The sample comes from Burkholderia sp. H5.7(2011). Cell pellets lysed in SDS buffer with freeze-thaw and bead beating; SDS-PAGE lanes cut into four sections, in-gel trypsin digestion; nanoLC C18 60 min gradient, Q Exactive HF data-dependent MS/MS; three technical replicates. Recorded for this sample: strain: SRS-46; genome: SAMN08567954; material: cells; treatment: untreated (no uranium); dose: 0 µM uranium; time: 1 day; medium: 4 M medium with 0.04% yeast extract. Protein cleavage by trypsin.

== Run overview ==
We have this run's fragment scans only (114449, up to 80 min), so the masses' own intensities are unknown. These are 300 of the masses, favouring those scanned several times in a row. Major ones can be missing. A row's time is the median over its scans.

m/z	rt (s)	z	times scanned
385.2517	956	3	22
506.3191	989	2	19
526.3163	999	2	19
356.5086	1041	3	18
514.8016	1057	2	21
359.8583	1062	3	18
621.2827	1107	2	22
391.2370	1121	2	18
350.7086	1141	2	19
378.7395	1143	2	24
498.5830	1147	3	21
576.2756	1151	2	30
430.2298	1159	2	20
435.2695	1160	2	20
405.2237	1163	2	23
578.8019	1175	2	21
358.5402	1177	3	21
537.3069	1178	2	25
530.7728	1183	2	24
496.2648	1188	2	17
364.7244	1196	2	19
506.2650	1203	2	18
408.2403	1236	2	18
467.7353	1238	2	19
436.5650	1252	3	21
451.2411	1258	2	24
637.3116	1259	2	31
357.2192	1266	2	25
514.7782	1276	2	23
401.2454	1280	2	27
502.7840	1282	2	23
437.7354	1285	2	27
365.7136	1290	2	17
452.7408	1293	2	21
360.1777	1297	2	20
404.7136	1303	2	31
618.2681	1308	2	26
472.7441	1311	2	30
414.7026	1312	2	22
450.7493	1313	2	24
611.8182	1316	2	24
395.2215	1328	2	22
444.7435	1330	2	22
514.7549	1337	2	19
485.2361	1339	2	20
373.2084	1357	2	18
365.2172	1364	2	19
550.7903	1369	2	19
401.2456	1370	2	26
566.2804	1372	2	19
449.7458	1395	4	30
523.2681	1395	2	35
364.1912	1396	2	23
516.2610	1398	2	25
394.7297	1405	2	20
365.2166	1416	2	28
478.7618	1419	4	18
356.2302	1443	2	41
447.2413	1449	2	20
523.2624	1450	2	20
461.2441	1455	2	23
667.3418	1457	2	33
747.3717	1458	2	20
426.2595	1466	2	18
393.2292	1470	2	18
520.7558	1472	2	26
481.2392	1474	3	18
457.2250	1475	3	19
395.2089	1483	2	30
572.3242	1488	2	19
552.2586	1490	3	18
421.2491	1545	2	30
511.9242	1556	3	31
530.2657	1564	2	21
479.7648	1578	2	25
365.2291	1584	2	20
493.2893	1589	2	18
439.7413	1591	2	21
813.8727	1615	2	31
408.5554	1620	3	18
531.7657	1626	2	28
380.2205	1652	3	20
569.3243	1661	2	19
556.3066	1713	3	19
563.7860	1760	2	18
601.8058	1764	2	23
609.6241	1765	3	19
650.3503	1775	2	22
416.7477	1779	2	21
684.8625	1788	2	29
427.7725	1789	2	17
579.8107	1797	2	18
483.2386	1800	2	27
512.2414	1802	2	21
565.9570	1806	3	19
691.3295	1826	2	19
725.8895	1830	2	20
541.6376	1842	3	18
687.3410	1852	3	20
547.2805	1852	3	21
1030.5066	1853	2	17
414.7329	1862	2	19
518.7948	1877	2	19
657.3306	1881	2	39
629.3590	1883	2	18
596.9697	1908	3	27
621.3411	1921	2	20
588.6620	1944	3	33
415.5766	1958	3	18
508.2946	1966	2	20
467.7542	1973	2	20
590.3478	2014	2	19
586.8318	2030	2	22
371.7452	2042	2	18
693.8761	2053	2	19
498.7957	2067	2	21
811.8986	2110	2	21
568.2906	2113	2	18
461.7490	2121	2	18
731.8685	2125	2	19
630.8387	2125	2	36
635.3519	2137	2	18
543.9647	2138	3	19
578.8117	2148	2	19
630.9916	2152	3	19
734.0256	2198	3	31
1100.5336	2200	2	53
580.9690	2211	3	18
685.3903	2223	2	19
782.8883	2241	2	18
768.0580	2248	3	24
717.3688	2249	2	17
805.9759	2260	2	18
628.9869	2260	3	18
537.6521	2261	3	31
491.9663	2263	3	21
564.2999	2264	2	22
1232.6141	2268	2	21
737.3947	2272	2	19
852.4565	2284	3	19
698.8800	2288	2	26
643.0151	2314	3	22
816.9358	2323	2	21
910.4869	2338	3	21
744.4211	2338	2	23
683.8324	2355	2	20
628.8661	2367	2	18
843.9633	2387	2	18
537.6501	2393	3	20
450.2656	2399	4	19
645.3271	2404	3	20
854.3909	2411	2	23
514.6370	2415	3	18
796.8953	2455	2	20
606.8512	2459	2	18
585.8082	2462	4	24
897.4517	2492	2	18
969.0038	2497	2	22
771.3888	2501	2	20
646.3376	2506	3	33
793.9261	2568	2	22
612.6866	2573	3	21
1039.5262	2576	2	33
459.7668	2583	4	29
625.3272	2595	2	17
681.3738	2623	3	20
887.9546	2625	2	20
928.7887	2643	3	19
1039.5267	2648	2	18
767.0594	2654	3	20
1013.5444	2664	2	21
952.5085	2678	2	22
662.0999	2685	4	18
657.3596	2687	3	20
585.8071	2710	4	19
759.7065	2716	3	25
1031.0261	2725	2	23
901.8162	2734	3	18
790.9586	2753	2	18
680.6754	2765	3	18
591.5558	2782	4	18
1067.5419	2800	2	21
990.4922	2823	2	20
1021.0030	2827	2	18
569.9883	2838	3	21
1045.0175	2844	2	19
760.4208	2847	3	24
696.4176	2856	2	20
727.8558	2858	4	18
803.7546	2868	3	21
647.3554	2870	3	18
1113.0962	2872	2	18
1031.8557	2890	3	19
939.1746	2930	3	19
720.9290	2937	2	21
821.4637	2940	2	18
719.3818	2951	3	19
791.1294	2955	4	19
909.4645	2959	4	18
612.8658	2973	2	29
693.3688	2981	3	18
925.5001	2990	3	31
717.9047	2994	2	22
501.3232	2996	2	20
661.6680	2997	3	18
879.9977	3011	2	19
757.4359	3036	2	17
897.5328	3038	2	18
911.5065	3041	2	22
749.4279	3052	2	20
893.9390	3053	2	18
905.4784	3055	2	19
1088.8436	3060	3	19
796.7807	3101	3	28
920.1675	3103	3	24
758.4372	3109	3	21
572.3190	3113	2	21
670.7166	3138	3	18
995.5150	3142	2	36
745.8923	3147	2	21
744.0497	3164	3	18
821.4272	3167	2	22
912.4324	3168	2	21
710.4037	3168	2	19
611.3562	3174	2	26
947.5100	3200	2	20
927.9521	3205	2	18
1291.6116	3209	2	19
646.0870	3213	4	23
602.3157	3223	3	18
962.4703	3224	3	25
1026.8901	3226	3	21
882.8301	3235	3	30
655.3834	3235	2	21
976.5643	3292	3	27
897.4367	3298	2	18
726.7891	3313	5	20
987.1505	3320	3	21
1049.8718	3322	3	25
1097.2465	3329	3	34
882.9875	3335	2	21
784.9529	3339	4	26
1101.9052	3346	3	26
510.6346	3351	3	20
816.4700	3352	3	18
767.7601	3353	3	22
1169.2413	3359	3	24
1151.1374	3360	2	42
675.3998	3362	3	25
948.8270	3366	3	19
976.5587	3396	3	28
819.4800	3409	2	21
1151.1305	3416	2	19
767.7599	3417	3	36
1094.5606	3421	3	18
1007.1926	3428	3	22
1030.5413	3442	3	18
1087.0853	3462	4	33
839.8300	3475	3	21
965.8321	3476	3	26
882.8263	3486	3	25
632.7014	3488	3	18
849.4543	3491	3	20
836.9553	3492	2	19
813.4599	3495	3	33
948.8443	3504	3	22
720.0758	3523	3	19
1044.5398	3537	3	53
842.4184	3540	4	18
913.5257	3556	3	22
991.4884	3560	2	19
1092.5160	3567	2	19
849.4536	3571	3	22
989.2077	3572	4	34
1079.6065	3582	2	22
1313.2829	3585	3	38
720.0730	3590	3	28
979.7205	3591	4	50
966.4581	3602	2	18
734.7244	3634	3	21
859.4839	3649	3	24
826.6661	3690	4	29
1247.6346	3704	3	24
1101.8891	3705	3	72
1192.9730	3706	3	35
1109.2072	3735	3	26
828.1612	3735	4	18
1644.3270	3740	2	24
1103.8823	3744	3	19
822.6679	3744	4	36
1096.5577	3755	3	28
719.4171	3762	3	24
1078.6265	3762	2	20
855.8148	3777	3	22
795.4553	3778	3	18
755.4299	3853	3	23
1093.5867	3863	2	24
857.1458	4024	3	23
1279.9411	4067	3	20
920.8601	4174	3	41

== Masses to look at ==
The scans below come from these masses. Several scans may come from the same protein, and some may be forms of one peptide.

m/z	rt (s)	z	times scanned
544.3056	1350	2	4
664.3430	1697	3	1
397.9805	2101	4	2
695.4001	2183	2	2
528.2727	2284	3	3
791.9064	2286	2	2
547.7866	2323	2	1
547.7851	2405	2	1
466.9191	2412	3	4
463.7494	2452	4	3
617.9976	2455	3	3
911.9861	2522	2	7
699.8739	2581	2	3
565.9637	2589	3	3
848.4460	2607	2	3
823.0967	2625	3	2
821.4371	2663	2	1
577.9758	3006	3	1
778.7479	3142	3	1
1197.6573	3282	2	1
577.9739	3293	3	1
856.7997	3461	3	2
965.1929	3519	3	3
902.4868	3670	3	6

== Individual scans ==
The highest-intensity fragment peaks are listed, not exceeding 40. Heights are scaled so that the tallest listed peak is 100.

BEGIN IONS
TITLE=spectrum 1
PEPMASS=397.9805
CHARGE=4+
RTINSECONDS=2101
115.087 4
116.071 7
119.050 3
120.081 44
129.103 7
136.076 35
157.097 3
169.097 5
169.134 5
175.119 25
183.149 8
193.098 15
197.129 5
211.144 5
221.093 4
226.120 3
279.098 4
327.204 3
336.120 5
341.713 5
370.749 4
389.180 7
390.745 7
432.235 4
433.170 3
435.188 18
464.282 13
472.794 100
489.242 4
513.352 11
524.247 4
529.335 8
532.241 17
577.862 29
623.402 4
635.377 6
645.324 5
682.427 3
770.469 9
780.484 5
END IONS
What it could be:
1. VGYDPLFGARPLKR (firm)
Source protein: Chaperone protein ClpB (clpB, A0A102LMR3, Burkholderia ubonensis)
Fragment matches: 472.79 [y8 2+], 120.08 [imm F], 136.08 [imm Y], 577.86 [y10 2+], 175.12 [y1], 435.19 [b4], 532.24 [b5], 193.10 [int. GY-CO], 464.28 [y8-NH3 2+], 513.35 [y4], 529.34 [y9 2+], 183.15 [int. PL-CO], 129.10 [a2], 390.75 [y7-NH3 2+], 635.38 [y11 2+], 780.48 [y7-NH3], 336.12 [int. GYD], 645.32 [b6], 211.14 [int. PL], 279.10 [int. YD], 370.75 [y6 2+], 221.09 [int. GY], 432.24 [int. FGAR], 157.10 [b2], 433.17 [int. GYDP]

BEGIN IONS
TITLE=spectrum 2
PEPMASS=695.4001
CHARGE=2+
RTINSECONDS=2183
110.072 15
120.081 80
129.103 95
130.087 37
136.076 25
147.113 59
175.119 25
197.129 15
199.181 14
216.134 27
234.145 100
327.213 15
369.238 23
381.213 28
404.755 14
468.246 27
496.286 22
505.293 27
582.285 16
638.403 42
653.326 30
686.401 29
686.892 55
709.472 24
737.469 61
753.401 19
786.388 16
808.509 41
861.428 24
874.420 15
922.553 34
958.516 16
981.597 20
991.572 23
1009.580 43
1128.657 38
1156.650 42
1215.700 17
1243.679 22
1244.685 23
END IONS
What it could be:
1. R(me)GVPTLVANSFSK (good)
Source protein: Aminotransferase (tyrB, A0AA88YWA2, Burkholderia cepacia)
Fragment matches: 234.15 [y2], 129.10 [y1-H2O], 120.08 [imm F], 737.47 [b7], 147.11 [y1], 1009.58 [b10], 638.40 [b6], 1156.65 [b11], 808.51 [b8], 1128.66 [a11], 130.09 [y1-NH3], 922.55 [b9], 653.33 [y6], 381.21 [y3], 468.25 [y4], 505.29 [b10 2+], 216.13 [y2-H2O], 709.47 [a7], 369.24 [b7 2+], 1244.69 [b12 isotope], 991.57 [b10-H2O], 1243.68 [b12], 496.29 [b10-H2O 2+], 582.29 [y5], 327.21 [b3], 197.13 [int. VP], 404.76 [b8 2+]

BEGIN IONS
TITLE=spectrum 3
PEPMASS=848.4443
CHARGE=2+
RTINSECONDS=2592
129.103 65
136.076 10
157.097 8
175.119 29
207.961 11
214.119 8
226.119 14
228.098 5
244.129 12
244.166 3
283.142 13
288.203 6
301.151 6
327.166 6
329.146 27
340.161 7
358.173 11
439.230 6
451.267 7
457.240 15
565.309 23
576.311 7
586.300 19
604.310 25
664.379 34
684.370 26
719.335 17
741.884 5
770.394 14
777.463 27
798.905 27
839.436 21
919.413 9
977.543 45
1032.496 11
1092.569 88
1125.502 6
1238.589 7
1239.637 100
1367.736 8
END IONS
What it could be:
1. VGGDKFDEAIVNYIR (firm)
Source protein: Cell shape-determining protein MreB (mreB_2, A0A081V893, Burkholderia cepacia)
Fragment matches: 1239.64 [y10], 1092.57 [y9], 129.10 [a2], 977.54 [y8], 664.38 [y5], 175.12 [y1], 777.46 [y6], 329.15 [b4], 798.91 [y14 2+], 684.37 [y11 2+], 604.31 [b6], 565.31 [y4], 839.44 [prec-H2O 2+], 586.30 [b6-H2O], 719.34 [b7], 457.24 [b5], 770.39 [y13 2+], 244.13 [int. DK], 1032.50 [b10], 358.17 [int. GGDK], 136.08 [imm Y], 919.41 [b9], 1367.74 [y11], 214.12 [b3], 157.10 [b2], 576.31 [a6], 451.27 [y3], 288.20 [y2], 439.23 [b5-H2O], 301.15 [a4], 741.88 [y12 2+]

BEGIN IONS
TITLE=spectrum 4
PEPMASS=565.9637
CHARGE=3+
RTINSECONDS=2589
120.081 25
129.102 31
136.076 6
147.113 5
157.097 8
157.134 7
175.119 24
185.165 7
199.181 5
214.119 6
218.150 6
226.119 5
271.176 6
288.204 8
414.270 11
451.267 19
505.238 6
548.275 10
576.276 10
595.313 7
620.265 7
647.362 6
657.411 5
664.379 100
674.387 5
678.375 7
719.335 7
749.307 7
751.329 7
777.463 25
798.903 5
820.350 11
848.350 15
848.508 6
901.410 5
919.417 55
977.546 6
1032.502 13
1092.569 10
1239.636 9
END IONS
The same neutral mass as scan 3, in a different charge state and at about the same time. Shared peaks include scan 3's y2, y3, y5, y6, y8, y9, y10 and y14 2+.
What it could be:
1. VGGDKFDEAIVNYIR (firm)
Source protein: Cell shape-determining protein MreB (mreB_2, A0A081V893, Burkholderia cepacia)
Fragment matches: 664.38 [y5], 919.42 [b9], 129.10 [a2], 777.46 [y6], 120.08 [imm F], 175.12 [y1], 451.27 [y3], 1032.50 [b10], 1092.57 [y9], 1239.64 [y10], 288.20 [y2], 157.10 [b2], 719.34 [b7], 214.12 [b3], 977.55 [y8], 848.51 [y7], 271.18 [y2-NH3], 136.08 [imm Y], 798.90 [y14 2+], 901.41 [b9-H2O]

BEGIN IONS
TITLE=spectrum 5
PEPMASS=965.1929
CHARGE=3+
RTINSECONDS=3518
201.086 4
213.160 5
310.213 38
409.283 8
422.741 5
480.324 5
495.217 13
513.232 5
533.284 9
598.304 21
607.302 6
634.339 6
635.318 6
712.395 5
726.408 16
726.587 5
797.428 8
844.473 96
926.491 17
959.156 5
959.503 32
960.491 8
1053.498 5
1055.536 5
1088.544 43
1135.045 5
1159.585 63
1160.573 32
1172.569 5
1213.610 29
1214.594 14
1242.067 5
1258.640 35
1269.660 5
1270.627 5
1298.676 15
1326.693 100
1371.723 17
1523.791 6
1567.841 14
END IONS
What it could be:
1. DLDRLLAEETGLPVLVAEDPLTC(cam)VVR (firm)
Source protein: Cell shape-determining protein MreB (mreB_2, A0A081V893, Burkholderia cepacia)
Fragment matches: 1326.69 [b12], 844.47 [y7], 1159.59 [y10], 1088.54 [y9], 310.21 [int. LPV], 1258.64 [y11], 959.50 [y8], 1213.61 [b11], 598.30 [b11-H2O 2+], 926.49 [b8], 1371.72 [y12], 726.41 [b6], 1567.84 [y14], 533.28 [y4], 409.28 [int. PVLV], 634.34 [y5], 607.30 [b11 2+], 1055.54 [b9], 213.16 [int. VL], 422.74 [y7 2+], 201.09 [int. AE]

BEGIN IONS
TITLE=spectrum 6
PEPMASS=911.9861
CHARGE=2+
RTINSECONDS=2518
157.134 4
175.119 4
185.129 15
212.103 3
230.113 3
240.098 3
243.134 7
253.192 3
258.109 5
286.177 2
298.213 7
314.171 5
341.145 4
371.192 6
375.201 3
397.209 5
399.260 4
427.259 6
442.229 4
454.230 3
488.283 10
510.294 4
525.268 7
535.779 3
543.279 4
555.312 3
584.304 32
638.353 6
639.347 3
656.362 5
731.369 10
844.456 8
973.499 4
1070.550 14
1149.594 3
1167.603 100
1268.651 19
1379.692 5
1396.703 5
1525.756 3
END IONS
What it could be:
1. IALEQTPPELGADIAER (firm)
Source protein: Cell shape-determining protein MreB (mreB_2, A0A081V893, Burkholderia cepacia)
Fragment matches: 1167.60 [y11], 584.30 [y11 2+], 1268.65 [y12], 185.13 [b2], 1070.55 [y10], 731.37 [y7], 488.28 [y4], 844.46 [y8], 298.21 [b3], 243.13 [int. LE], 371.19 [int. LEQ], 427.26 [b4], 638.35 [b6-H2O], 656.36 [b6], 314.17 [int. ALE], 258.11 [int. EQ], 397.21 [int. PELG], 1396.70 [y13], 1379.69 [y13-NH3], 442.23 [int. ALEQ], 175.12 [y1], 157.13 [a2], 399.26 [a4], 973.50 [y9], 240.10 [int. EQ-H2O], 375.20 [y3], 1525.76 [y14], 230.11 [int. QT], 555.31 [b5], 535.78 [y10 2+], 212.10 [int. QT-H2O]

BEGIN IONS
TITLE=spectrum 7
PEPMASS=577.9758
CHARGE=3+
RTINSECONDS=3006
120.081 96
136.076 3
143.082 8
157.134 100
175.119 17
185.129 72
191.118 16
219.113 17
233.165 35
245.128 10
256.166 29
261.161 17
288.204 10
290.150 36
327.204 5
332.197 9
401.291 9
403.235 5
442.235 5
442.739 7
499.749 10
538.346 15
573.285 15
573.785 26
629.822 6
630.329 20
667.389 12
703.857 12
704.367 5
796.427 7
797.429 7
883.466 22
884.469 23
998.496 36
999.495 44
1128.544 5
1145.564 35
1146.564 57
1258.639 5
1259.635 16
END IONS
What it could be:
1. ALAAFLFDSEEHLIR (firm)
Source protein: Chaperone protein ClpB (clpB, A0A102LMR3, Burkholderia ubonensis)
Fragment matches: 157.13 [a2], 120.08 [imm F], 185.13 [b2], 999.50 [y8 isotope], 290.15 [int. AAF], 998.50 [y8], 1145.56 [y9], 256.17 [b3], 884.47 [y7 isotope], 883.47 [y7], 261.16 [y4-NH3 2+], 219.11 [int. AF], 175.12 [y1], 191.12 [int. AF-CO], 573.29 [y9 2+], 538.35 [y4], 667.39 [y5], 499.75 [y8 2+], 288.20 [y2], 332.20 [int. AFL], 401.29 [y3], 143.08 [int. AA], 797.43 [y6 isotope], 796.43 [y6], 629.82 [y10 2+], 327.20 [b4], 442.24 [y7 2+], 1258.64 [y10], 403.24 [int. LAAF], 1128.54 [y9-NH3]

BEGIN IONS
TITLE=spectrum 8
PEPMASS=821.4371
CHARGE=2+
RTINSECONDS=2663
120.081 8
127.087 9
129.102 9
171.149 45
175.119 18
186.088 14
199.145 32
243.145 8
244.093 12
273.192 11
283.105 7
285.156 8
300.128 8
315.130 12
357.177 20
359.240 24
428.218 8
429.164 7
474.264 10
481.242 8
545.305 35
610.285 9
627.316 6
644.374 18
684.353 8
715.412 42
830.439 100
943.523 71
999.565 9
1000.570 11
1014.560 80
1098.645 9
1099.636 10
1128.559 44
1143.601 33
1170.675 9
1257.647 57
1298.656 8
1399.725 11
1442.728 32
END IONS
What it could be:
1. VVGQNEAIDAVADAIR isolated at M+1 (good)
Source protein: Chaperone protein ClpB (clpB, A0A102LMR3, Burkholderia ubonensis)
Fragment matches: 830.44 [y8], 1014.56 [y10], 943.52 [y9], 1257.65 [y12], 171.15 [a2], 715.41 [y7], 545.31 [y5], 1143.60 [y11], 1442.73 [y14], 199.15 [b2], 359.24 [y3], 357.18 [int. DAVA], 175.12 [y1], 644.37 [y6], 186.09 [int. GQ], 315.13 [int. NEA], 244.09 [int. NE], 474.26 [y4], 610.29 [b6-NH3], 428.22 [int. NEAI], 285.16 [int. VGQ], 684.35 [y13-H2O 2+], 481.24 [b5-NH3], 627.32 [b6]

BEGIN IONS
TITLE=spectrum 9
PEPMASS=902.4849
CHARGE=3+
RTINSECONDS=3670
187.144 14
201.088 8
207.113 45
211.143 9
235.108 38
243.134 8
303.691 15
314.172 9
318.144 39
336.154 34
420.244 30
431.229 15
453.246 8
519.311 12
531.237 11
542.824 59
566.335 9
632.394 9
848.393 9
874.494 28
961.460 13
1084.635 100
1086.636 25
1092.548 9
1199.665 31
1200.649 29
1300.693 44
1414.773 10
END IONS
What it could be:
1. SFTISSNEILEALTDPLNQIVSSVK (good)
Source protein: Cell shape-determining protein MreB (mreB_2, A0A081V893, Burkholderia cepacia)
Fragment matches: 1084.64 [y10], 542.82 [y10 2+], 207.11 [a2], 1300.69 [y12], 318.14 [b3-H2O], 235.11 [b2], 336.15 [b3], 1199.67 [y11], 420.24 [y4], 874.49 [y8], 431.23 [b4-H2O], 961.46 [b9-H2O], 519.31 [y5], 1092.55 [b10], 632.39 [y6], 314.17 [int. LEA], 211.14 [int. PL], 453.25 [int. PLNQ], 243.13 [int. EI], 201.09 [int. EA]

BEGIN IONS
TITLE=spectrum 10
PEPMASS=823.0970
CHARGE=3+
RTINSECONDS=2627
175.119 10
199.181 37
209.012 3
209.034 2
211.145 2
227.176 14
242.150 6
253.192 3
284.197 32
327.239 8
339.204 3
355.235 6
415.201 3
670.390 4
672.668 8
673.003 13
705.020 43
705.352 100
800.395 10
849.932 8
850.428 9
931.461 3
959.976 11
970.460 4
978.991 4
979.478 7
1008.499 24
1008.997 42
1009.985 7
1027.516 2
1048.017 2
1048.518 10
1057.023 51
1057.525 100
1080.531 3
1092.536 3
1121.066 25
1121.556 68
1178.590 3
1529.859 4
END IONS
What it could be:
1. LIGAPPGYVGYEEGGYLTEAVRR (good)
Source protein: Chaperone protein ClpB (clpB, A0A102LMR3, Burkholderia ubonensis)
Fragment matches: 1057.53 [y19 2+ isotope], 1057.02 [y19 2+], 1009.00 [y18 2+ isotope], 199.18 [a2], 284.20 [b3], 1008.50 [y18 2+], 227.18 [b2], 959.98 [y17 2+], 1048.52 [y19-NH3 2+], 175.12 [y1], 800.40 [y14 2+], 850.43 [y15 2+ isotope], 327.24 [a4], 849.93 [y15 2+], 242.15 [int. IGA], 355.24 [b4], 931.46 [y16 2+], 339.20 [int. IGAP], 415.20 [int. PPGY], 1092.54 [y20 2+], 1048.02 [y19-H2O 2+]

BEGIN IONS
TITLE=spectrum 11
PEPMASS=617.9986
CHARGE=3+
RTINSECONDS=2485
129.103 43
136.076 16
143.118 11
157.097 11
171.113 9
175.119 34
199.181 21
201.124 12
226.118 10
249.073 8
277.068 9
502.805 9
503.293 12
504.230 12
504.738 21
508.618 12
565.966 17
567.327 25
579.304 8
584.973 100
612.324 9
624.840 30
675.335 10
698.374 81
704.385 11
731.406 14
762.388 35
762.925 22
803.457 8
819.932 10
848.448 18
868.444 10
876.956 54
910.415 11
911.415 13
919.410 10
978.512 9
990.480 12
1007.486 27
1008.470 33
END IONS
Relative to scan 3, this peptide measures about 156.10 Da heavier. The peaks in common include scan 3's b2, b9 and y1. Shifted by that mass, divided by the ion's charge: scan 3's y12 2+ to 819.93 (y13 2+ here), y13 2+ to 848.45 (y14 2+ here), y14 2+ to 876.96 (y15 2+ here).
What it could be:
1. VGGDKFDEAIVNYIRR (firm)
Source protein: Cell shape-determining protein MreB (mreB_2, A0A081V893, Burkholderia cepacia)
Fragment matches: 584.97 [y15 3+], 698.37 [y11 2+], 876.96 [y15 2+], 129.10 [a2], 175.12 [y1], 624.84 [y10 2+], 567.33 [y9 2+], 848.45 [y14 2+], 565.97 [y14 3+], 136.08 [imm Y], 157.10 [b2], 704.39 [y5-NH3], 868.44 [y15-NH3 2+], 919.41 [b9], 819.93 [y13 2+], 612.32 [prec-NH3 3+], 502.81 [y8 2+], 803.46 [y6-NH3]

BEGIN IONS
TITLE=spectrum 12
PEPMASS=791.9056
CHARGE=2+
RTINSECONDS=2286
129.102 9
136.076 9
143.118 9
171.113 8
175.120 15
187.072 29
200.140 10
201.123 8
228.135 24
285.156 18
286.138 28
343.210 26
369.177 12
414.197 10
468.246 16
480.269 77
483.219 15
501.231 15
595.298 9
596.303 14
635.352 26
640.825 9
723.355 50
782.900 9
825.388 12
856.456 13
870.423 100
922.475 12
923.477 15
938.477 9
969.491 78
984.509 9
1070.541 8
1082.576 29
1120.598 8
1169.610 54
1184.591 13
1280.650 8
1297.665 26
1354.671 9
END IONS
What it could be:
1. DAVQSLVFGADHPAR (firm)
Source protein: Aminotransferase (tyrB, A0AA88YWA2, Burkholderia cepacia)
Fragment matches: 870.42 [y8], 969.49 [y9], 480.27 [y4], 1169.61 [y11], 723.36 [y7], 1082.58 [y10], 187.07 [b2], 286.14 [b3], 343.21 [y3], 1297.67 [y12], 228.14 [int. VQ], 501.23 [b5], 175.12 [y1], 483.22 [b5-H2O], 596.30 [b6-H2O], 414.20 [b4], 200.14 [int. VQ-CO], 143.12 [int. AV-CO], 782.90 [prec-H2O 2+], 640.83 [y12-NH3 2+], 595.30 [y5], 201.12 [int. SL], 1280.65 [y12-NH3], 171.11 [int. AV]

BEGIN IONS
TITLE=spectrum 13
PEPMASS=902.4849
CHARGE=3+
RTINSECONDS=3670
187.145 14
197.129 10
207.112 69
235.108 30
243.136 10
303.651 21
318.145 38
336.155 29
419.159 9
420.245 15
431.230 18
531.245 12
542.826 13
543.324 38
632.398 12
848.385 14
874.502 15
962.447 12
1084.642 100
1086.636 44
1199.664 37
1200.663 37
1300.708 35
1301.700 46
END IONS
The same precursor as scan 9 and at about the same time. Shared peaks include scan 9's b3, y4, y6, y8, y10, y10 2+, y11 and y12.
What it could be:
1. SFTISSNEILEALTDPLNQIVSSVK (good)
Source protein: Cell shape-determining protein MreB (mreB_2, A0A081V893, Burkholderia cepacia)
Fragment matches: 1084.64 [y10], 207.11 [a2], 1301.70 [y12 isotope], 318.15 [b3-H2O], 1200.66 [y11 isotope], 1199.66 [y11], 1300.71 [y12], 235.11 [b2], 336.16 [b3], 431.23 [b4-H2O], 874.50 [y8], 420.25 [y4], 848.39 [b8-H2O], 542.83 [y10 2+], 632.40 [y6], 962.45 [b9-NH3], 243.14 [int. EI]

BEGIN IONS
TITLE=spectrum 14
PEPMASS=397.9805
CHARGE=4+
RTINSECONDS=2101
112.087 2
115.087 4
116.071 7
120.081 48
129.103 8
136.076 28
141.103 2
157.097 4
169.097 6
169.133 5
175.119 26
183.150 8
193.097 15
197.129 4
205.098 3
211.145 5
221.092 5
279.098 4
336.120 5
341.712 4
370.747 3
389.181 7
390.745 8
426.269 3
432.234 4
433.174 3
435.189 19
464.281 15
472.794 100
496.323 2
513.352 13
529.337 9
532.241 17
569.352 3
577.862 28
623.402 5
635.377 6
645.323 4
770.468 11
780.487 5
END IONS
Same precursor as scan 1 and at about the same time. Shared peaks include scan 1's b6, y1, y4, y6 2+, y8 2+, y9 2+, y10 2+ and y11 2+.
What it could be:
1. VGYDPLFGARPLKR (firm)
Source protein: Chaperone protein ClpB (clpB, A0A102LMR3, Burkholderia ubonensis)
Fragment matches: 472.79 [y8 2+], 120.08 [imm F], 577.86 [y10 2+], 136.08 [imm Y], 175.12 [y1], 435.19 [b4], 532.24 [b5], 193.10 [int. GY-CO], 464.28 [y8-NH3 2+], 513.35 [y4], 529.34 [y9 2+], 183.15 [int. PL-CO], 129.10 [a2], 390.75 [y7-NH3 2+], 635.38 [y11 2+], 336.12 [int. GYD], 780.49 [y7-NH3], 211.15 [int. PL], 221.09 [int. GY], 279.10 [int. YD], 645.32 [b6], 157.10 [b2], 432.23 [int. FGAR], 205.10 [int. FG], 370.75 [y6 2+], 433.17 [int. GYDP], 569.35 [y10-NH3 2+], 112.09 [imm R-NH3], 496.32 [y4-NH3]

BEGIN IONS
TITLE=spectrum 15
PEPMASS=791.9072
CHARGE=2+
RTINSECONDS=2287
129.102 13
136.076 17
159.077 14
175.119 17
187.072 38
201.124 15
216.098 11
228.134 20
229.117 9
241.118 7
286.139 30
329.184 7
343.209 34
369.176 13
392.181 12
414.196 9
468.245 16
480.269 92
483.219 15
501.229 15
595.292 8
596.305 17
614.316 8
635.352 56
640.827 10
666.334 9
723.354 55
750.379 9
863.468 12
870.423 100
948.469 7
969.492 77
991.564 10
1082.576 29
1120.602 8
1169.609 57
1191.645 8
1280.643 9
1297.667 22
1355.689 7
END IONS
The same precursor as scan 12 and at about the same time. Shared peaks include scan 12's y4, y5, y7, y8, y9, y10, y11 and y12.
What it could be:
1. DAVQSLVFGADHPAR (firm)
Source protein: Aminotransferase (tyrB, A0AA88YWA2, Burkholderia cepacia)
Fragment matches: 870.42 [y8], 480.27 [y4], 969.49 [y9], 1169.61 [y11], 723.35 [y7], 187.07 [b2], 343.21 [y3], 286.14 [b3], 1082.58 [y10], 1297.67 [y12], 228.13 [int. VQ], 596.31 [b6-H2O], 175.12 [y1], 201.12 [int. SL], 483.22 [b5-H2O], 501.23 [b5], 159.08 [a2], 216.10 [int. QS], 640.83 [y12-NH3 2+], 666.33 [y6], 414.20 [b4], 1280.64 [y12-NH3], 614.32 [b6], 595.29 [y5], 329.18 [int. QSL]

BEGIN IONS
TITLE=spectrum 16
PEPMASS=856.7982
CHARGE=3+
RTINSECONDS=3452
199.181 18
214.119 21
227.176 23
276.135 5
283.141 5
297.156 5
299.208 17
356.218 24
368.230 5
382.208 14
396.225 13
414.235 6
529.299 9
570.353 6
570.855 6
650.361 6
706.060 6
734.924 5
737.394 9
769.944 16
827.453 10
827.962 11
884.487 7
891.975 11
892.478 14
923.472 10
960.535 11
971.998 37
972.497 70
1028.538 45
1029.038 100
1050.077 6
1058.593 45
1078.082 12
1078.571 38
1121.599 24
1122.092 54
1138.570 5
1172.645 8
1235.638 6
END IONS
What it could be:
1. VGGLSVVC(pam)EDAAAADRVLGQLAGAVR (tentative)
Source protein: Aminotransferase (tyrB, A0AA88YWA2, Burkholderia cepacia), if the peptide is right
Fragment matches: 1029.04 [y20 2+ isotope], 1122.09 [y22 2+ isotope], 1028.54 [y20 2+], 1121.60 [y22 2+], 214.12 [b3], 769.94 [y16 2+], 892.48 [y18 2+ isotope], 396.23 [b5-H2O], 1078.08 [y21 2+], 827.96 [y17 2+ isotope], 891.98 [y18 2+], 827.45 [y17 2+], 570.86 [y11 2+ isotope], 414.24 [b5], 570.35 [y11 2+]

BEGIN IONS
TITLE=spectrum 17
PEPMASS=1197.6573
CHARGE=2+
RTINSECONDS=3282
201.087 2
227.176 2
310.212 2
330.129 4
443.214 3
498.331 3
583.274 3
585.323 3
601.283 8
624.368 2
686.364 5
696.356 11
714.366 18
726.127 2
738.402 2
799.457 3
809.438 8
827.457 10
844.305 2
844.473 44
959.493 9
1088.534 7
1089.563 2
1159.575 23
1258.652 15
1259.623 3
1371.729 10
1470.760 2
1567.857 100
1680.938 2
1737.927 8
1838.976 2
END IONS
Against scan 5, the neutral mass is about 499.26 Da lighter. Shared peaks include scan 5's y7, y8, y9, y10, y11, y12 and y14. Moved by the same mass: that scan's b11 to 714.37 (b7 here).
What it could be:
1. LLAEETGLPVLVAEDPLTC(cam)VVR (firm)
Source protein: Cell shape-determining protein MreB (mreB_2, A0A081V893, Burkholderia cepacia)
Fragment matches: 1567.86 [y14], 844.47 [y7], 1159.58 [y10], 714.37 [b7], 1258.65 [y11], 696.36 [b7-H2O], 1371.73 [y12], 827.46 [b8], 959.49 [y8], 809.44 [b8-H2O], 1737.93 [y16], 1088.53 [y9], 686.36 [y12 2+], 330.13 [int. AEE], 443.21 [int. LAEE], 799.46 [a8], 1838.98 [y17], 227.18 [b2], 1680.94 [y15], 201.09 [int. AE], 310.21 [int. LPV]

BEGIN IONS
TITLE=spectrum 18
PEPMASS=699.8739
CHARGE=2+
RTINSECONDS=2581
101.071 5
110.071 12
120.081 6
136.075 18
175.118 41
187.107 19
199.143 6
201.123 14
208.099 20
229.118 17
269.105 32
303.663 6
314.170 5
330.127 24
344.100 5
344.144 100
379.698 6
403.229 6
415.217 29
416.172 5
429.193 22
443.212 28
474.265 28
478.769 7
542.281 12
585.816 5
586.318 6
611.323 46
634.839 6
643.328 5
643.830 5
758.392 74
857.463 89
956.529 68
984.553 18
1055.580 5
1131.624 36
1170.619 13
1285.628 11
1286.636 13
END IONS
What it could be:
1. IDDVVVFHALDR (firm)
Source protein: Chaperone protein ClpB (clpB, A0A102LMR3, Burkholderia ubonensis)
Fragment matches: 344.14 [b3], 857.46 [y7], 758.39 [y6], 956.53 [y8], 611.32 [y5], 175.12 [y1], 415.22 [a4], 474.27 [y4], 443.21 [b4], 330.13 [int. DDV], 229.12 [b2], 201.12 [a2], 1170.62 [y10], 110.07 [imm H], 542.28 [b5], 478.77 [y8 2+], 586.32 [y10 2+ isotope], 379.70 [y6 2+], 403.23 [y3], 199.14 [int. VV], 120.08 [imm F], 314.17 [int. DVV], 643.83 [y11 2+ isotope], 585.82 [y10 2+], 643.33 [y11 2+]

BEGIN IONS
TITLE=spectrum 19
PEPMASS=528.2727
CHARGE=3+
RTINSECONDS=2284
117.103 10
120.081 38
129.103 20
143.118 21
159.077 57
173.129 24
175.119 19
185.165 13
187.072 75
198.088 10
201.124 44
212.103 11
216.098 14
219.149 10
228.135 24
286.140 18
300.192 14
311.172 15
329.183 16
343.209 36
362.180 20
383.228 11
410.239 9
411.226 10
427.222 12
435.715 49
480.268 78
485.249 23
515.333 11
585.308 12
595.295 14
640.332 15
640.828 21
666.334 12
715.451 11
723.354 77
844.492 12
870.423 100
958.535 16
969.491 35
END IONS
Same neutral mass as scan 12, in a different charge state and at about the same time. The peaks in common include scan 12's b3, y1, y3, y4, y5, y7, y8 and y9.
What it could be:
1. DAVQSLVFGADHPAR (firm)
Source protein: Aminotransferase (tyrB, A0AA88YWA2, Burkholderia cepacia)
Fragment matches: 870.42 [y8], 480.27 [y4], 723.35 [y7], 187.07 [b2], 159.08 [a2], 435.72 [y8 2+], 201.12 [int. SL], 120.08 [imm F], 343.21 [y3], 969.49 [y9], 228.14 [int. VQ], 173.13 [int. SL-CO], 485.25 [y9 2+], 640.83 [y12-NH3 2+], 362.18 [y7 2+], 175.12 [y1], 286.14 [b3], 329.18 [int. QSL], 640.33 [y12-H2O 2+], 311.17 [int. QSL-H2O], 595.30 [y5], 300.19 [int. SLV], 216.10 [int. QS], 666.33 [y6], 585.31 [y11 2+], 198.09 [int. QS-H2O]

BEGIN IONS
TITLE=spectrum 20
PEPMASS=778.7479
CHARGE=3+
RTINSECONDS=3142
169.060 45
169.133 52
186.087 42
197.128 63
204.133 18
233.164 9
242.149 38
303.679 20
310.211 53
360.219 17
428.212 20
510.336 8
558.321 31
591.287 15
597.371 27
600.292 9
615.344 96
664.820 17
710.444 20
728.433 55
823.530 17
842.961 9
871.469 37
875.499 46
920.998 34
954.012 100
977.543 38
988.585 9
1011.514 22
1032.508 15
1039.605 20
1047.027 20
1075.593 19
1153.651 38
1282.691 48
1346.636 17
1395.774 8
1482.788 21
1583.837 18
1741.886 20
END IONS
What it could be:
1. AGLADPNRPYGSFLFLGPTGVGK (firm)
Source protein: Chaperone protein ClpB (clpB, A0A102LMR3, Burkholderia ubonensis)
Fragment matches: 954.01 [y18 2+], 615.34 [y7], 728.43 [y8], 875.50 [y9], 242.15 [b3], 558.32 [y6], 1011.51 [y19 2+], 428.21 [b5], 1047.03 [y20 2+], 204.13 [y2], 1346.64 [b13], 664.82 [b13-H2O 2+], 360.22 [y4], 591.29 [b12-H2O 2+], 988.59 [y10], 600.29 [b12 2+]
Probable co-eluting peptide: GQPVLVGTTSIENSELLSHLLK [z=3] - 186.09 [b2], 510.34 [y4], 597.37 [y5], 1039.61 [y9], 1153.65 [y10], 1282.69 [y11], 1395.77 [y12]

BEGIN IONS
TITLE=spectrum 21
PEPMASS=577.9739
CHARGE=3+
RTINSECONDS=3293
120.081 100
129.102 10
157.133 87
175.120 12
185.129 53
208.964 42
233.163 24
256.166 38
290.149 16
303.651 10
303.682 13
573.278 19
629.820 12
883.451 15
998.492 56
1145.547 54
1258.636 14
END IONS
Same precursor as scan 7, but 5 min later. Recurring here: that scan's b3, y1, y7, y8, y9, y9 2+, y10 and y10 2+.
What it could be:
1. ALAAFLFDSEEHLIR (firm)
Source protein: Chaperone protein ClpB (clpB, A0A102LMR3, Burkholderia ubonensis)
Fragment matches: 120.08 [imm F], 157.13 [a2], 998.49 [y8], 1145.55 [y9], 185.13 [b2], 256.17 [b3], 573.28 [y9 2+], 290.15 [int. AAF], 883.45 [y7], 1258.64 [y10], 629.82 [y10 2+], 175.12 [y1]

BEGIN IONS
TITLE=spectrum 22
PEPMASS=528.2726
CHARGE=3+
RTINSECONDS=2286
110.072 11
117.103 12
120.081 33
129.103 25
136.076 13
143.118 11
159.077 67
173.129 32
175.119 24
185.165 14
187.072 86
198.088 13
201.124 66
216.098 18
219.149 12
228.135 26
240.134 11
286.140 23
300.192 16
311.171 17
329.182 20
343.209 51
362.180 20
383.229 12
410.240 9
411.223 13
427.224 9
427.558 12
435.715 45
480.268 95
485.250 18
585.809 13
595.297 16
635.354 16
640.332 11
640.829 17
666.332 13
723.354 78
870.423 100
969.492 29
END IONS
The same precursor as scan 19 and at about the same time. The peaks in common include that scan's y5, y6, y7, y7 2+, y8, y8 2+, y9 and y9 2+.
What it could be:
1. DAVQSLVFGADHPAR (firm)
Source protein: Aminotransferase (tyrB, A0AA88YWA2, Burkholderia cepacia)
Fragment matches: 870.42 [y8], 480.27 [y4], 187.07 [b2], 723.35 [y7], 159.08 [a2], 201.12 [int. SL], 343.21 [y3], 435.72 [y8 2+], 120.08 [imm F], 173.13 [int. SL-CO], 969.49 [y9], 228.14 [int. VQ], 175.12 [y1], 286.14 [b3], 329.18 [int. QSL], 362.18 [y7 2+], 216.10 [int. QS], 485.25 [y9 2+], 640.83 [y12-NH3 2+], 311.17 [int. QSL-H2O], 595.30 [y5], 300.19 [int. SLV], 666.33 [y6], 198.09 [int. QS-H2O], 110.07 [imm H], 640.33 [y12-H2O 2+]

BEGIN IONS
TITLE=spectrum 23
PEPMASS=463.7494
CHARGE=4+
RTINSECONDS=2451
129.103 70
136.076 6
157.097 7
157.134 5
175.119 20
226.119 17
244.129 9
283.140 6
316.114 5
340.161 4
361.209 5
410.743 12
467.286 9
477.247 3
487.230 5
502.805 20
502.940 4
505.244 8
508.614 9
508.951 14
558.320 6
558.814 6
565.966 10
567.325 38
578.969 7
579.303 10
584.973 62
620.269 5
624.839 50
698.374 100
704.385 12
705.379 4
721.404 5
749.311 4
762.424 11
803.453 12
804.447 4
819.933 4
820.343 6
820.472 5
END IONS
The same neutral mass as scan 11, in a different charge state. Recurring here: that scan's y1, y8 2+, y9 2+, y10 2+, y11 2+, y13 2+, y14 3+ and y15 3+.
What it could be:
1. VGGDKFDEAIVNYIRR (firm)
Source protein: Cell shape-determining protein MreB (mreB_2, A0A081V893, Burkholderia cepacia)
Fragment matches: 698.37 [y11 2+], 129.10 [a2], 584.97 [y15 3+], 624.84 [y10 2+], 567.33 [y9 2+], 175.12 [y1], 502.81 [y8 2+], 508.95 [y12 3+ isotope], 704.39 [y5-NH3], 803.45 [y6-NH3], 410.74 [y6 2+], 762.42 [y12 2+], 565.97 [y14 3+], 244.13 [int. DK], 467.29 [y7 2+], 508.61 [y12 3+], 157.10 [b2], 136.08 [imm Y], 558.32 [y9-H2O 2+], 558.81 [y9-NH3 2+], 361.21 [y5 2+], 721.40 [y5], 820.47 [y6], 316.11 [int. DEA], 819.93 [y13 2+]

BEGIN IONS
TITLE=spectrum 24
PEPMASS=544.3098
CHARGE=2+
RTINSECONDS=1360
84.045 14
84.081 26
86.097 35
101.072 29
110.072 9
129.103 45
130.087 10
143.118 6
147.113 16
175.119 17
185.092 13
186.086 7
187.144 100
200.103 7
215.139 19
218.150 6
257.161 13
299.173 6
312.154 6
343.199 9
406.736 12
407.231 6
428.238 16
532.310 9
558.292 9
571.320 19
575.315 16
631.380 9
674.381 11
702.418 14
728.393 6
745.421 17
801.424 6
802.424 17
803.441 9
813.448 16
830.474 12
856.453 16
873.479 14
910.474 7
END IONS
What it could be:
1. TIQAVGK(carb)EAK (good)
Source protein: Cell shape-determining protein MreB (mreB_2, A0A081V893, Burkholderia cepacia)
Fragment matches: 187.14 [a2], 129.10 [y1-H2O], 86.10 [imm L/I], 101.07 [imm Q], 84.08 [imm K-NH3], 215.14 [b2], 745.42 [y7], 575.32 [y5], 147.11 [y1], 856.45 [y8-NH3], 428.24 [y8-H2O 2+], 873.48 [y8], 84.05 [imm E-H2O], 674.38 [y6], 130.09 [y1-NH3], 343.20 [b3], 558.29 [y5-NH3], 200.10 [int. QA], 728.39 [y7-NH3], 218.15 [y2], 299.17 [int. QAV]

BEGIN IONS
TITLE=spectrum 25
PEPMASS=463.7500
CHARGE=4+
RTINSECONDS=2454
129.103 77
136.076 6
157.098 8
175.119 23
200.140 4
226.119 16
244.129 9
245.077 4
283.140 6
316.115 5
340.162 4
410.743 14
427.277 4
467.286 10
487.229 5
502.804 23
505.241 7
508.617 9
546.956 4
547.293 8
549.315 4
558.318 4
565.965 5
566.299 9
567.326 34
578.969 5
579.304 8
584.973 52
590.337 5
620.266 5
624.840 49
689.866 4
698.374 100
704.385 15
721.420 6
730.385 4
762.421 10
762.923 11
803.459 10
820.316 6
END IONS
The same precursor as scan 23 and at about the same time. The peaks in common include that scan's y8 2+, y9 2+, y10 2+, y11 2+, y12 2+, y12 3+, y14 3+ and y15 3+.
What it could be:
1. VGGDKFDEAIVNYIRR (firm)
Source protein: Cell shape-determining protein MreB (mreB_2, A0A081V893, Burkholderia cepacia)
Fragment matches: 698.37 [y11 2+], 129.10 [a2], 584.97 [y15 3+], 624.84 [y10 2+], 567.33 [y9 2+], 175.12 [y1], 502.80 [y8 2+], 704.39 [y5-NH3], 410.74 [y6 2+], 762.92 [y12 2+ isotope], 467.29 [y7 2+], 803.46 [y6-NH3], 762.42 [y12 2+], 244.13 [int. DK], 508.62 [y12 3+], 566.30 [y14 3+ isotope], 157.10 [b2], 547.29 [y13 3+ isotope], 136.08 [imm Y], 565.97 [y14 3+], 590.34 [y4-NH3], 316.12 [int. DEA], 558.32 [y9-H2O 2+], 546.96 [y13 3+], 427.28 [y3-NH3], 689.87 [y11-NH3 2+], 245.08 [int. DE]

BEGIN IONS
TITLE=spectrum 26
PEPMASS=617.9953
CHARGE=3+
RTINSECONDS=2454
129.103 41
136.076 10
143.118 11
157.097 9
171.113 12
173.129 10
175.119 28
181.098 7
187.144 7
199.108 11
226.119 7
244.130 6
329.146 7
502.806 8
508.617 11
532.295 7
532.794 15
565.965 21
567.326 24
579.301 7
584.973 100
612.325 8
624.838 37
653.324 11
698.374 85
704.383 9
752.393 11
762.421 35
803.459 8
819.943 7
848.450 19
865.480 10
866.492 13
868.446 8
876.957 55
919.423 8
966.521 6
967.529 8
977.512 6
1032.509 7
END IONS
Same neutral mass as scan 23, at another charge and at about the same time. Shared peaks include that scan's y1, y8 2+, y9 2+, y10 2+, y11 2+, y12 2+, y14 3+ and y15 3+.
What it could be:
1. VGGDKFDEAIVNYIRR (firm)
Source protein: Cell shape-determining protein MreB (mreB_2, A0A081V893, Burkholderia cepacia)
Fragment matches: 584.97 [y15 3+], 698.37 [y11 2+], 876.96 [y15 2+], 129.10 [a2], 624.84 [y10 2+], 762.42 [y12 2+], 175.12 [y1], 567.33 [y9 2+], 565.97 [y14 3+], 848.45 [y14 2+], 136.08 [imm Y], 157.10 [b2], 704.38 [y5-NH3], 502.81 [y8 2+], 868.45 [y15-NH3 2+], 803.46 [y6-NH3], 919.42 [b9], 612.33 [prec-NH3 3+], 329.15 [b4], 1032.51 [b10], 244.13 [int. DK]

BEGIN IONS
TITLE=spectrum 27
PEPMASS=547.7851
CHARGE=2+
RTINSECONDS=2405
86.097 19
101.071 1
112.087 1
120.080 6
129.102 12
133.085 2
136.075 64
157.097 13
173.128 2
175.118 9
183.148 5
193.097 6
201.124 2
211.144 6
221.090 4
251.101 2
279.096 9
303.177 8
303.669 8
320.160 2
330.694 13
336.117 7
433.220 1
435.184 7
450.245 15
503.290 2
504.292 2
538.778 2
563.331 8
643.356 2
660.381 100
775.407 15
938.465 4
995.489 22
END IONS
Against scan 1, the neutral mass is about 494.34 Da lighter. Recurring here: that scan's b2, b4 and y1. Shifted by that mass, divided by the ion's charge: scan 1's y10 2+ to 330.69 (y6 2+ here).
What it could be:
1. VGYDPLFGAR (firm)
Source protein: Chaperone protein ClpB (clpB, A0A102LMR3, Burkholderia ubonensis)
Fragment matches: 660.38 [y6], 136.08 [imm Y], 995.49 [y9], 86.10 [imm L/I], 775.41 [y7], 450.25 [y4], 157.10 [b2], 330.69 [y6 2+], 129.10 [a2], 175.12 [y1], 279.10 [int. YD], 303.18 [y3], 563.33 [y5], 336.12 [int. GYD], 435.18 [b4], 211.14 [int. PL], 193.10 [int. GY-CO], 120.08 [imm F], 183.15 [int. PL-CO], 938.47 [y8], 221.09 [int. GY], 320.16 [b3], 251.10 [int. YD-CO], 643.36 [y6-NH3], 538.78 [prec-H2O 2+], 433.22 [y4-NH3], 112.09 [imm R-NH3]

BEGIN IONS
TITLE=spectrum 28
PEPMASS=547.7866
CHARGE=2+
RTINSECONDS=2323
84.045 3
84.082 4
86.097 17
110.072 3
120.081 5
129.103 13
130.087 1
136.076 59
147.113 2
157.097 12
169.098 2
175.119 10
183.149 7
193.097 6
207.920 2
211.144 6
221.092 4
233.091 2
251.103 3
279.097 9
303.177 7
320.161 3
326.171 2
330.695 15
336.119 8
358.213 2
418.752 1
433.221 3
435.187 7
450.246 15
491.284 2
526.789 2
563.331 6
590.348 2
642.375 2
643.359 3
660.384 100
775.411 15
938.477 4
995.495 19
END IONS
The same precursor as scan 27. Recurring here: that scan's y3, y4, y5, y6, y6 2+, y7, y8 and y9.
What it could be:
1. VGYDPLFGAR (firm)
Source protein: Chaperone protein ClpB (clpB, A0A102LMR3, Burkholderia ubonensis)
Fragment matches: 660.38 [y6], 136.08 [imm Y], 995.50 [y9], 86.10 [imm L/I], 450.25 [y4], 330.70 [y6 2+], 775.41 [y7], 129.10 [a2], 157.10 [b2], 175.12 [y1], 279.10 [int. YD], 336.12 [int. GYD], 303.18 [y3], 183.15 [int. PL-CO], 435.19 [b4], 563.33 [y5], 193.10 [int. GY-CO], 211.14 [int. PL], 120.08 [imm F], 938.48 [y8], 221.09 [int. GY], 643.36 [y6-NH3], 251.10 [int. YD-CO], 433.22 [y4-NH3], 320.16 [b3], 358.21 [int. PLF], 326.17 [int. DPL]

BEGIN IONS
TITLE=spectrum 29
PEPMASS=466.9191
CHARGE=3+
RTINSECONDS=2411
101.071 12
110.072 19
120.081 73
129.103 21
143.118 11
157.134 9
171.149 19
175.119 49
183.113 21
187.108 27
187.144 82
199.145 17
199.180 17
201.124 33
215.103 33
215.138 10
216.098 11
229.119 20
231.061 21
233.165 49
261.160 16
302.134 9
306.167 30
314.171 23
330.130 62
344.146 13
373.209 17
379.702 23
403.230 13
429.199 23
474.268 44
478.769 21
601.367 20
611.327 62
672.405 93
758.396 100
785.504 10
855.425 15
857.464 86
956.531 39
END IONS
The same neutral mass as scan 18, in a different charge state, but 3 min earlier. The peaks in common include scan 18's y3, y4, y5, y6, y6 2+, y7, y8 and y8 2+.
What it could be:
1. IDDVVVFHALDR (firm)
Source protein: Chaperone protein ClpB (clpB, A0A102LMR3, Burkholderia ubonensis)
Fragment matches: 758.40 [y6], 857.46 [y7], 120.08 [imm F], 330.13 [int. DDV], 611.33 [y5], 175.12 [y1], 474.27 [y4], 956.53 [y8], 215.10 [int. DV], 201.12 [a2], 306.17 [y5 2+], 187.11 [int. DV-CO], 379.70 [y6 2+], 429.20 [int. DDVV], 314.17 [int. DVV], 231.06 [int. DD], 478.77 [y8 2+], 229.12 [b2], 171.15 [int. VV-CO], 110.07 [imm H], 199.15 [int. VV], 344.15 [b3], 403.23 [y3]

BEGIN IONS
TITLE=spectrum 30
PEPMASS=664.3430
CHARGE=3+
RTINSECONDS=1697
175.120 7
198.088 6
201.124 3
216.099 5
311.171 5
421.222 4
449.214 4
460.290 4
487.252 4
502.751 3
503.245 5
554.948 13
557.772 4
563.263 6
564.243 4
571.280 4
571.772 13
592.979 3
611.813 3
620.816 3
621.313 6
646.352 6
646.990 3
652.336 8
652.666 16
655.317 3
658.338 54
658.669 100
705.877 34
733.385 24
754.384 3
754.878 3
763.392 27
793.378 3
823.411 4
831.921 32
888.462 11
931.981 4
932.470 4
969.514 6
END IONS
What it could be:
1. QSIHDGLRDHVSGEALTR (firm)
Source protein: Aminotransferase (tyrB, A0AA88YWA2, Burkholderia cepacia)
Fragment matches: 658.67 [prec-NH3 3+], 658.34 [prec-H2O 3+], 705.88 [y13 2+], 831.92 [y15 2+], 763.39 [y14 2+], 733.39 [y7], 554.95 [y15 3+], 571.77 [b10-NH3 2+], 888.46 [y16 2+], 175.12 [y1], 646.35 [y6], 969.51 [y9], 563.26 [b5-H2O], 198.09 [b2-H2O], 216.10 [b2], 311.17 [b3-H2O], 503.25 [b9-NH3 2+], 931.98 [y17 2+], 823.41 [y15-NH3 2+], 449.21 [b4-NH3], 460.29 [y4], 571.28 [b10-H2O 2+], 564.24 [b5-NH3], 201.12 [int. SI], 793.38 [b15-NH3 2+], 502.75 [b9-H2O 2+], 611.81 [y11-H2O 2+], 754.88 [y14-NH3 2+], 754.38 [y14-H2O 2+]

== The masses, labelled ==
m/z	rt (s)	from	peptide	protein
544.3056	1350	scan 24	TIQAVGK(carb)EAK	Cell shape-determining protein MreB (A0A081V893)
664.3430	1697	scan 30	QSIHDGLRDHVSGEALTR	tyrB
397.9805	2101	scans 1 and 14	VGYDPLFGARPLKR	clpB
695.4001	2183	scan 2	R(me)GVPTLVANSFSK	tyrB
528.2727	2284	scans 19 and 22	DAVQSLVFGADHPAR	tyrB
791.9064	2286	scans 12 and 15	DAVQSLVFGADHPAR	tyrB
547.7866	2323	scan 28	VGYDPLFGAR	clpB
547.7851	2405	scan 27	VGYDPLFGAR	clpB
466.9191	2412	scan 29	IDDVVVFHALDR	clpB
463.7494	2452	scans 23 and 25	VGGDKFDEAIVNYIRR	Cell shape-determining protein MreB (A0A081V893)
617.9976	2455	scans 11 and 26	VGGDKFDEAIVNYIRR	Cell shape-determining protein MreB (A0A081V893)
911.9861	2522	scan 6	IALEQTPPELGADIAER	Cell shape-determining protein MreB (A0A081V893)
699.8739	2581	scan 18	IDDVVVFHALDR	clpB
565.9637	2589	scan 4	VGGDKFDEAIVNYIR	Cell shape-determining protein MreB (A0A081V893)
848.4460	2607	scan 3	VGGDKFDEAIVNYIR	Cell shape-determining protein MreB (A0A081V893)
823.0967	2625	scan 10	LIGAPPGYVGYEEGGYLTEAVRR	clpB
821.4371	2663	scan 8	VVGQNEAIDAVADAIR isolated at M+1	clpB
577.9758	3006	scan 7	ALAAFLFDSEEHLIR	clpB
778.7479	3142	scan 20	AGLADPNRPYGSFLFLGPTGVGK	clpB
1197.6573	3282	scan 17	LLAEETGLPVLVAEDPLTC(cam)VVR	Cell shape-determining protein MreB (A0A081V893)
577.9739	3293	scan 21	ALAAFLFDSEEHLIR	clpB
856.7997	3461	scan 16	VGGLSVVC(pam)EDAAAADRVLGQLAGAVR (only a guess)	tyrB, if the peptide is right
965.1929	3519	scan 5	DLDRLLAEETGLPVLVAEDPLTC(cam)VVR	Cell shape-determining protein MreB (A0A081V893)
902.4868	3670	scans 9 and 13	SFTISSNEILEALTDPLNQIVSSVK	Cell shape-determining protein MreB (A0A081V893)

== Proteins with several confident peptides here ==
- Scans 1, 7, 8, 10, 14, 18, 20, 21, 27, 28 and 29: 7 peptides of Chaperone protein ClpB (clpB, A0A102LMR3, Burkholderia ubonensis). These scans cover residues 576-591, 595-617, 623-637, 652-674, 762-773 and 811-824 of its 865 residues.
- Scans 2, 12, 15, 19, 22 and 30: 3 peptides of Aminotransferase (tyrB, A0AA88YWA2, Burkholderia cepacia). These scans cover residues 76-90, 234-246 and 323-340 of its 400 residues. Scan 16 may belong here too.
- Scans 3, 4, 5, 6, 9, 11, 13, 17, 23, 24, 25 and 26: 7 peptides of Cell shape-determining protein MreB (mreB_2, A0A081V893, Burkholderia cepacia). These scans cover residues 52-61, 190-205, 249-290 and 303-328 of its 347 residues.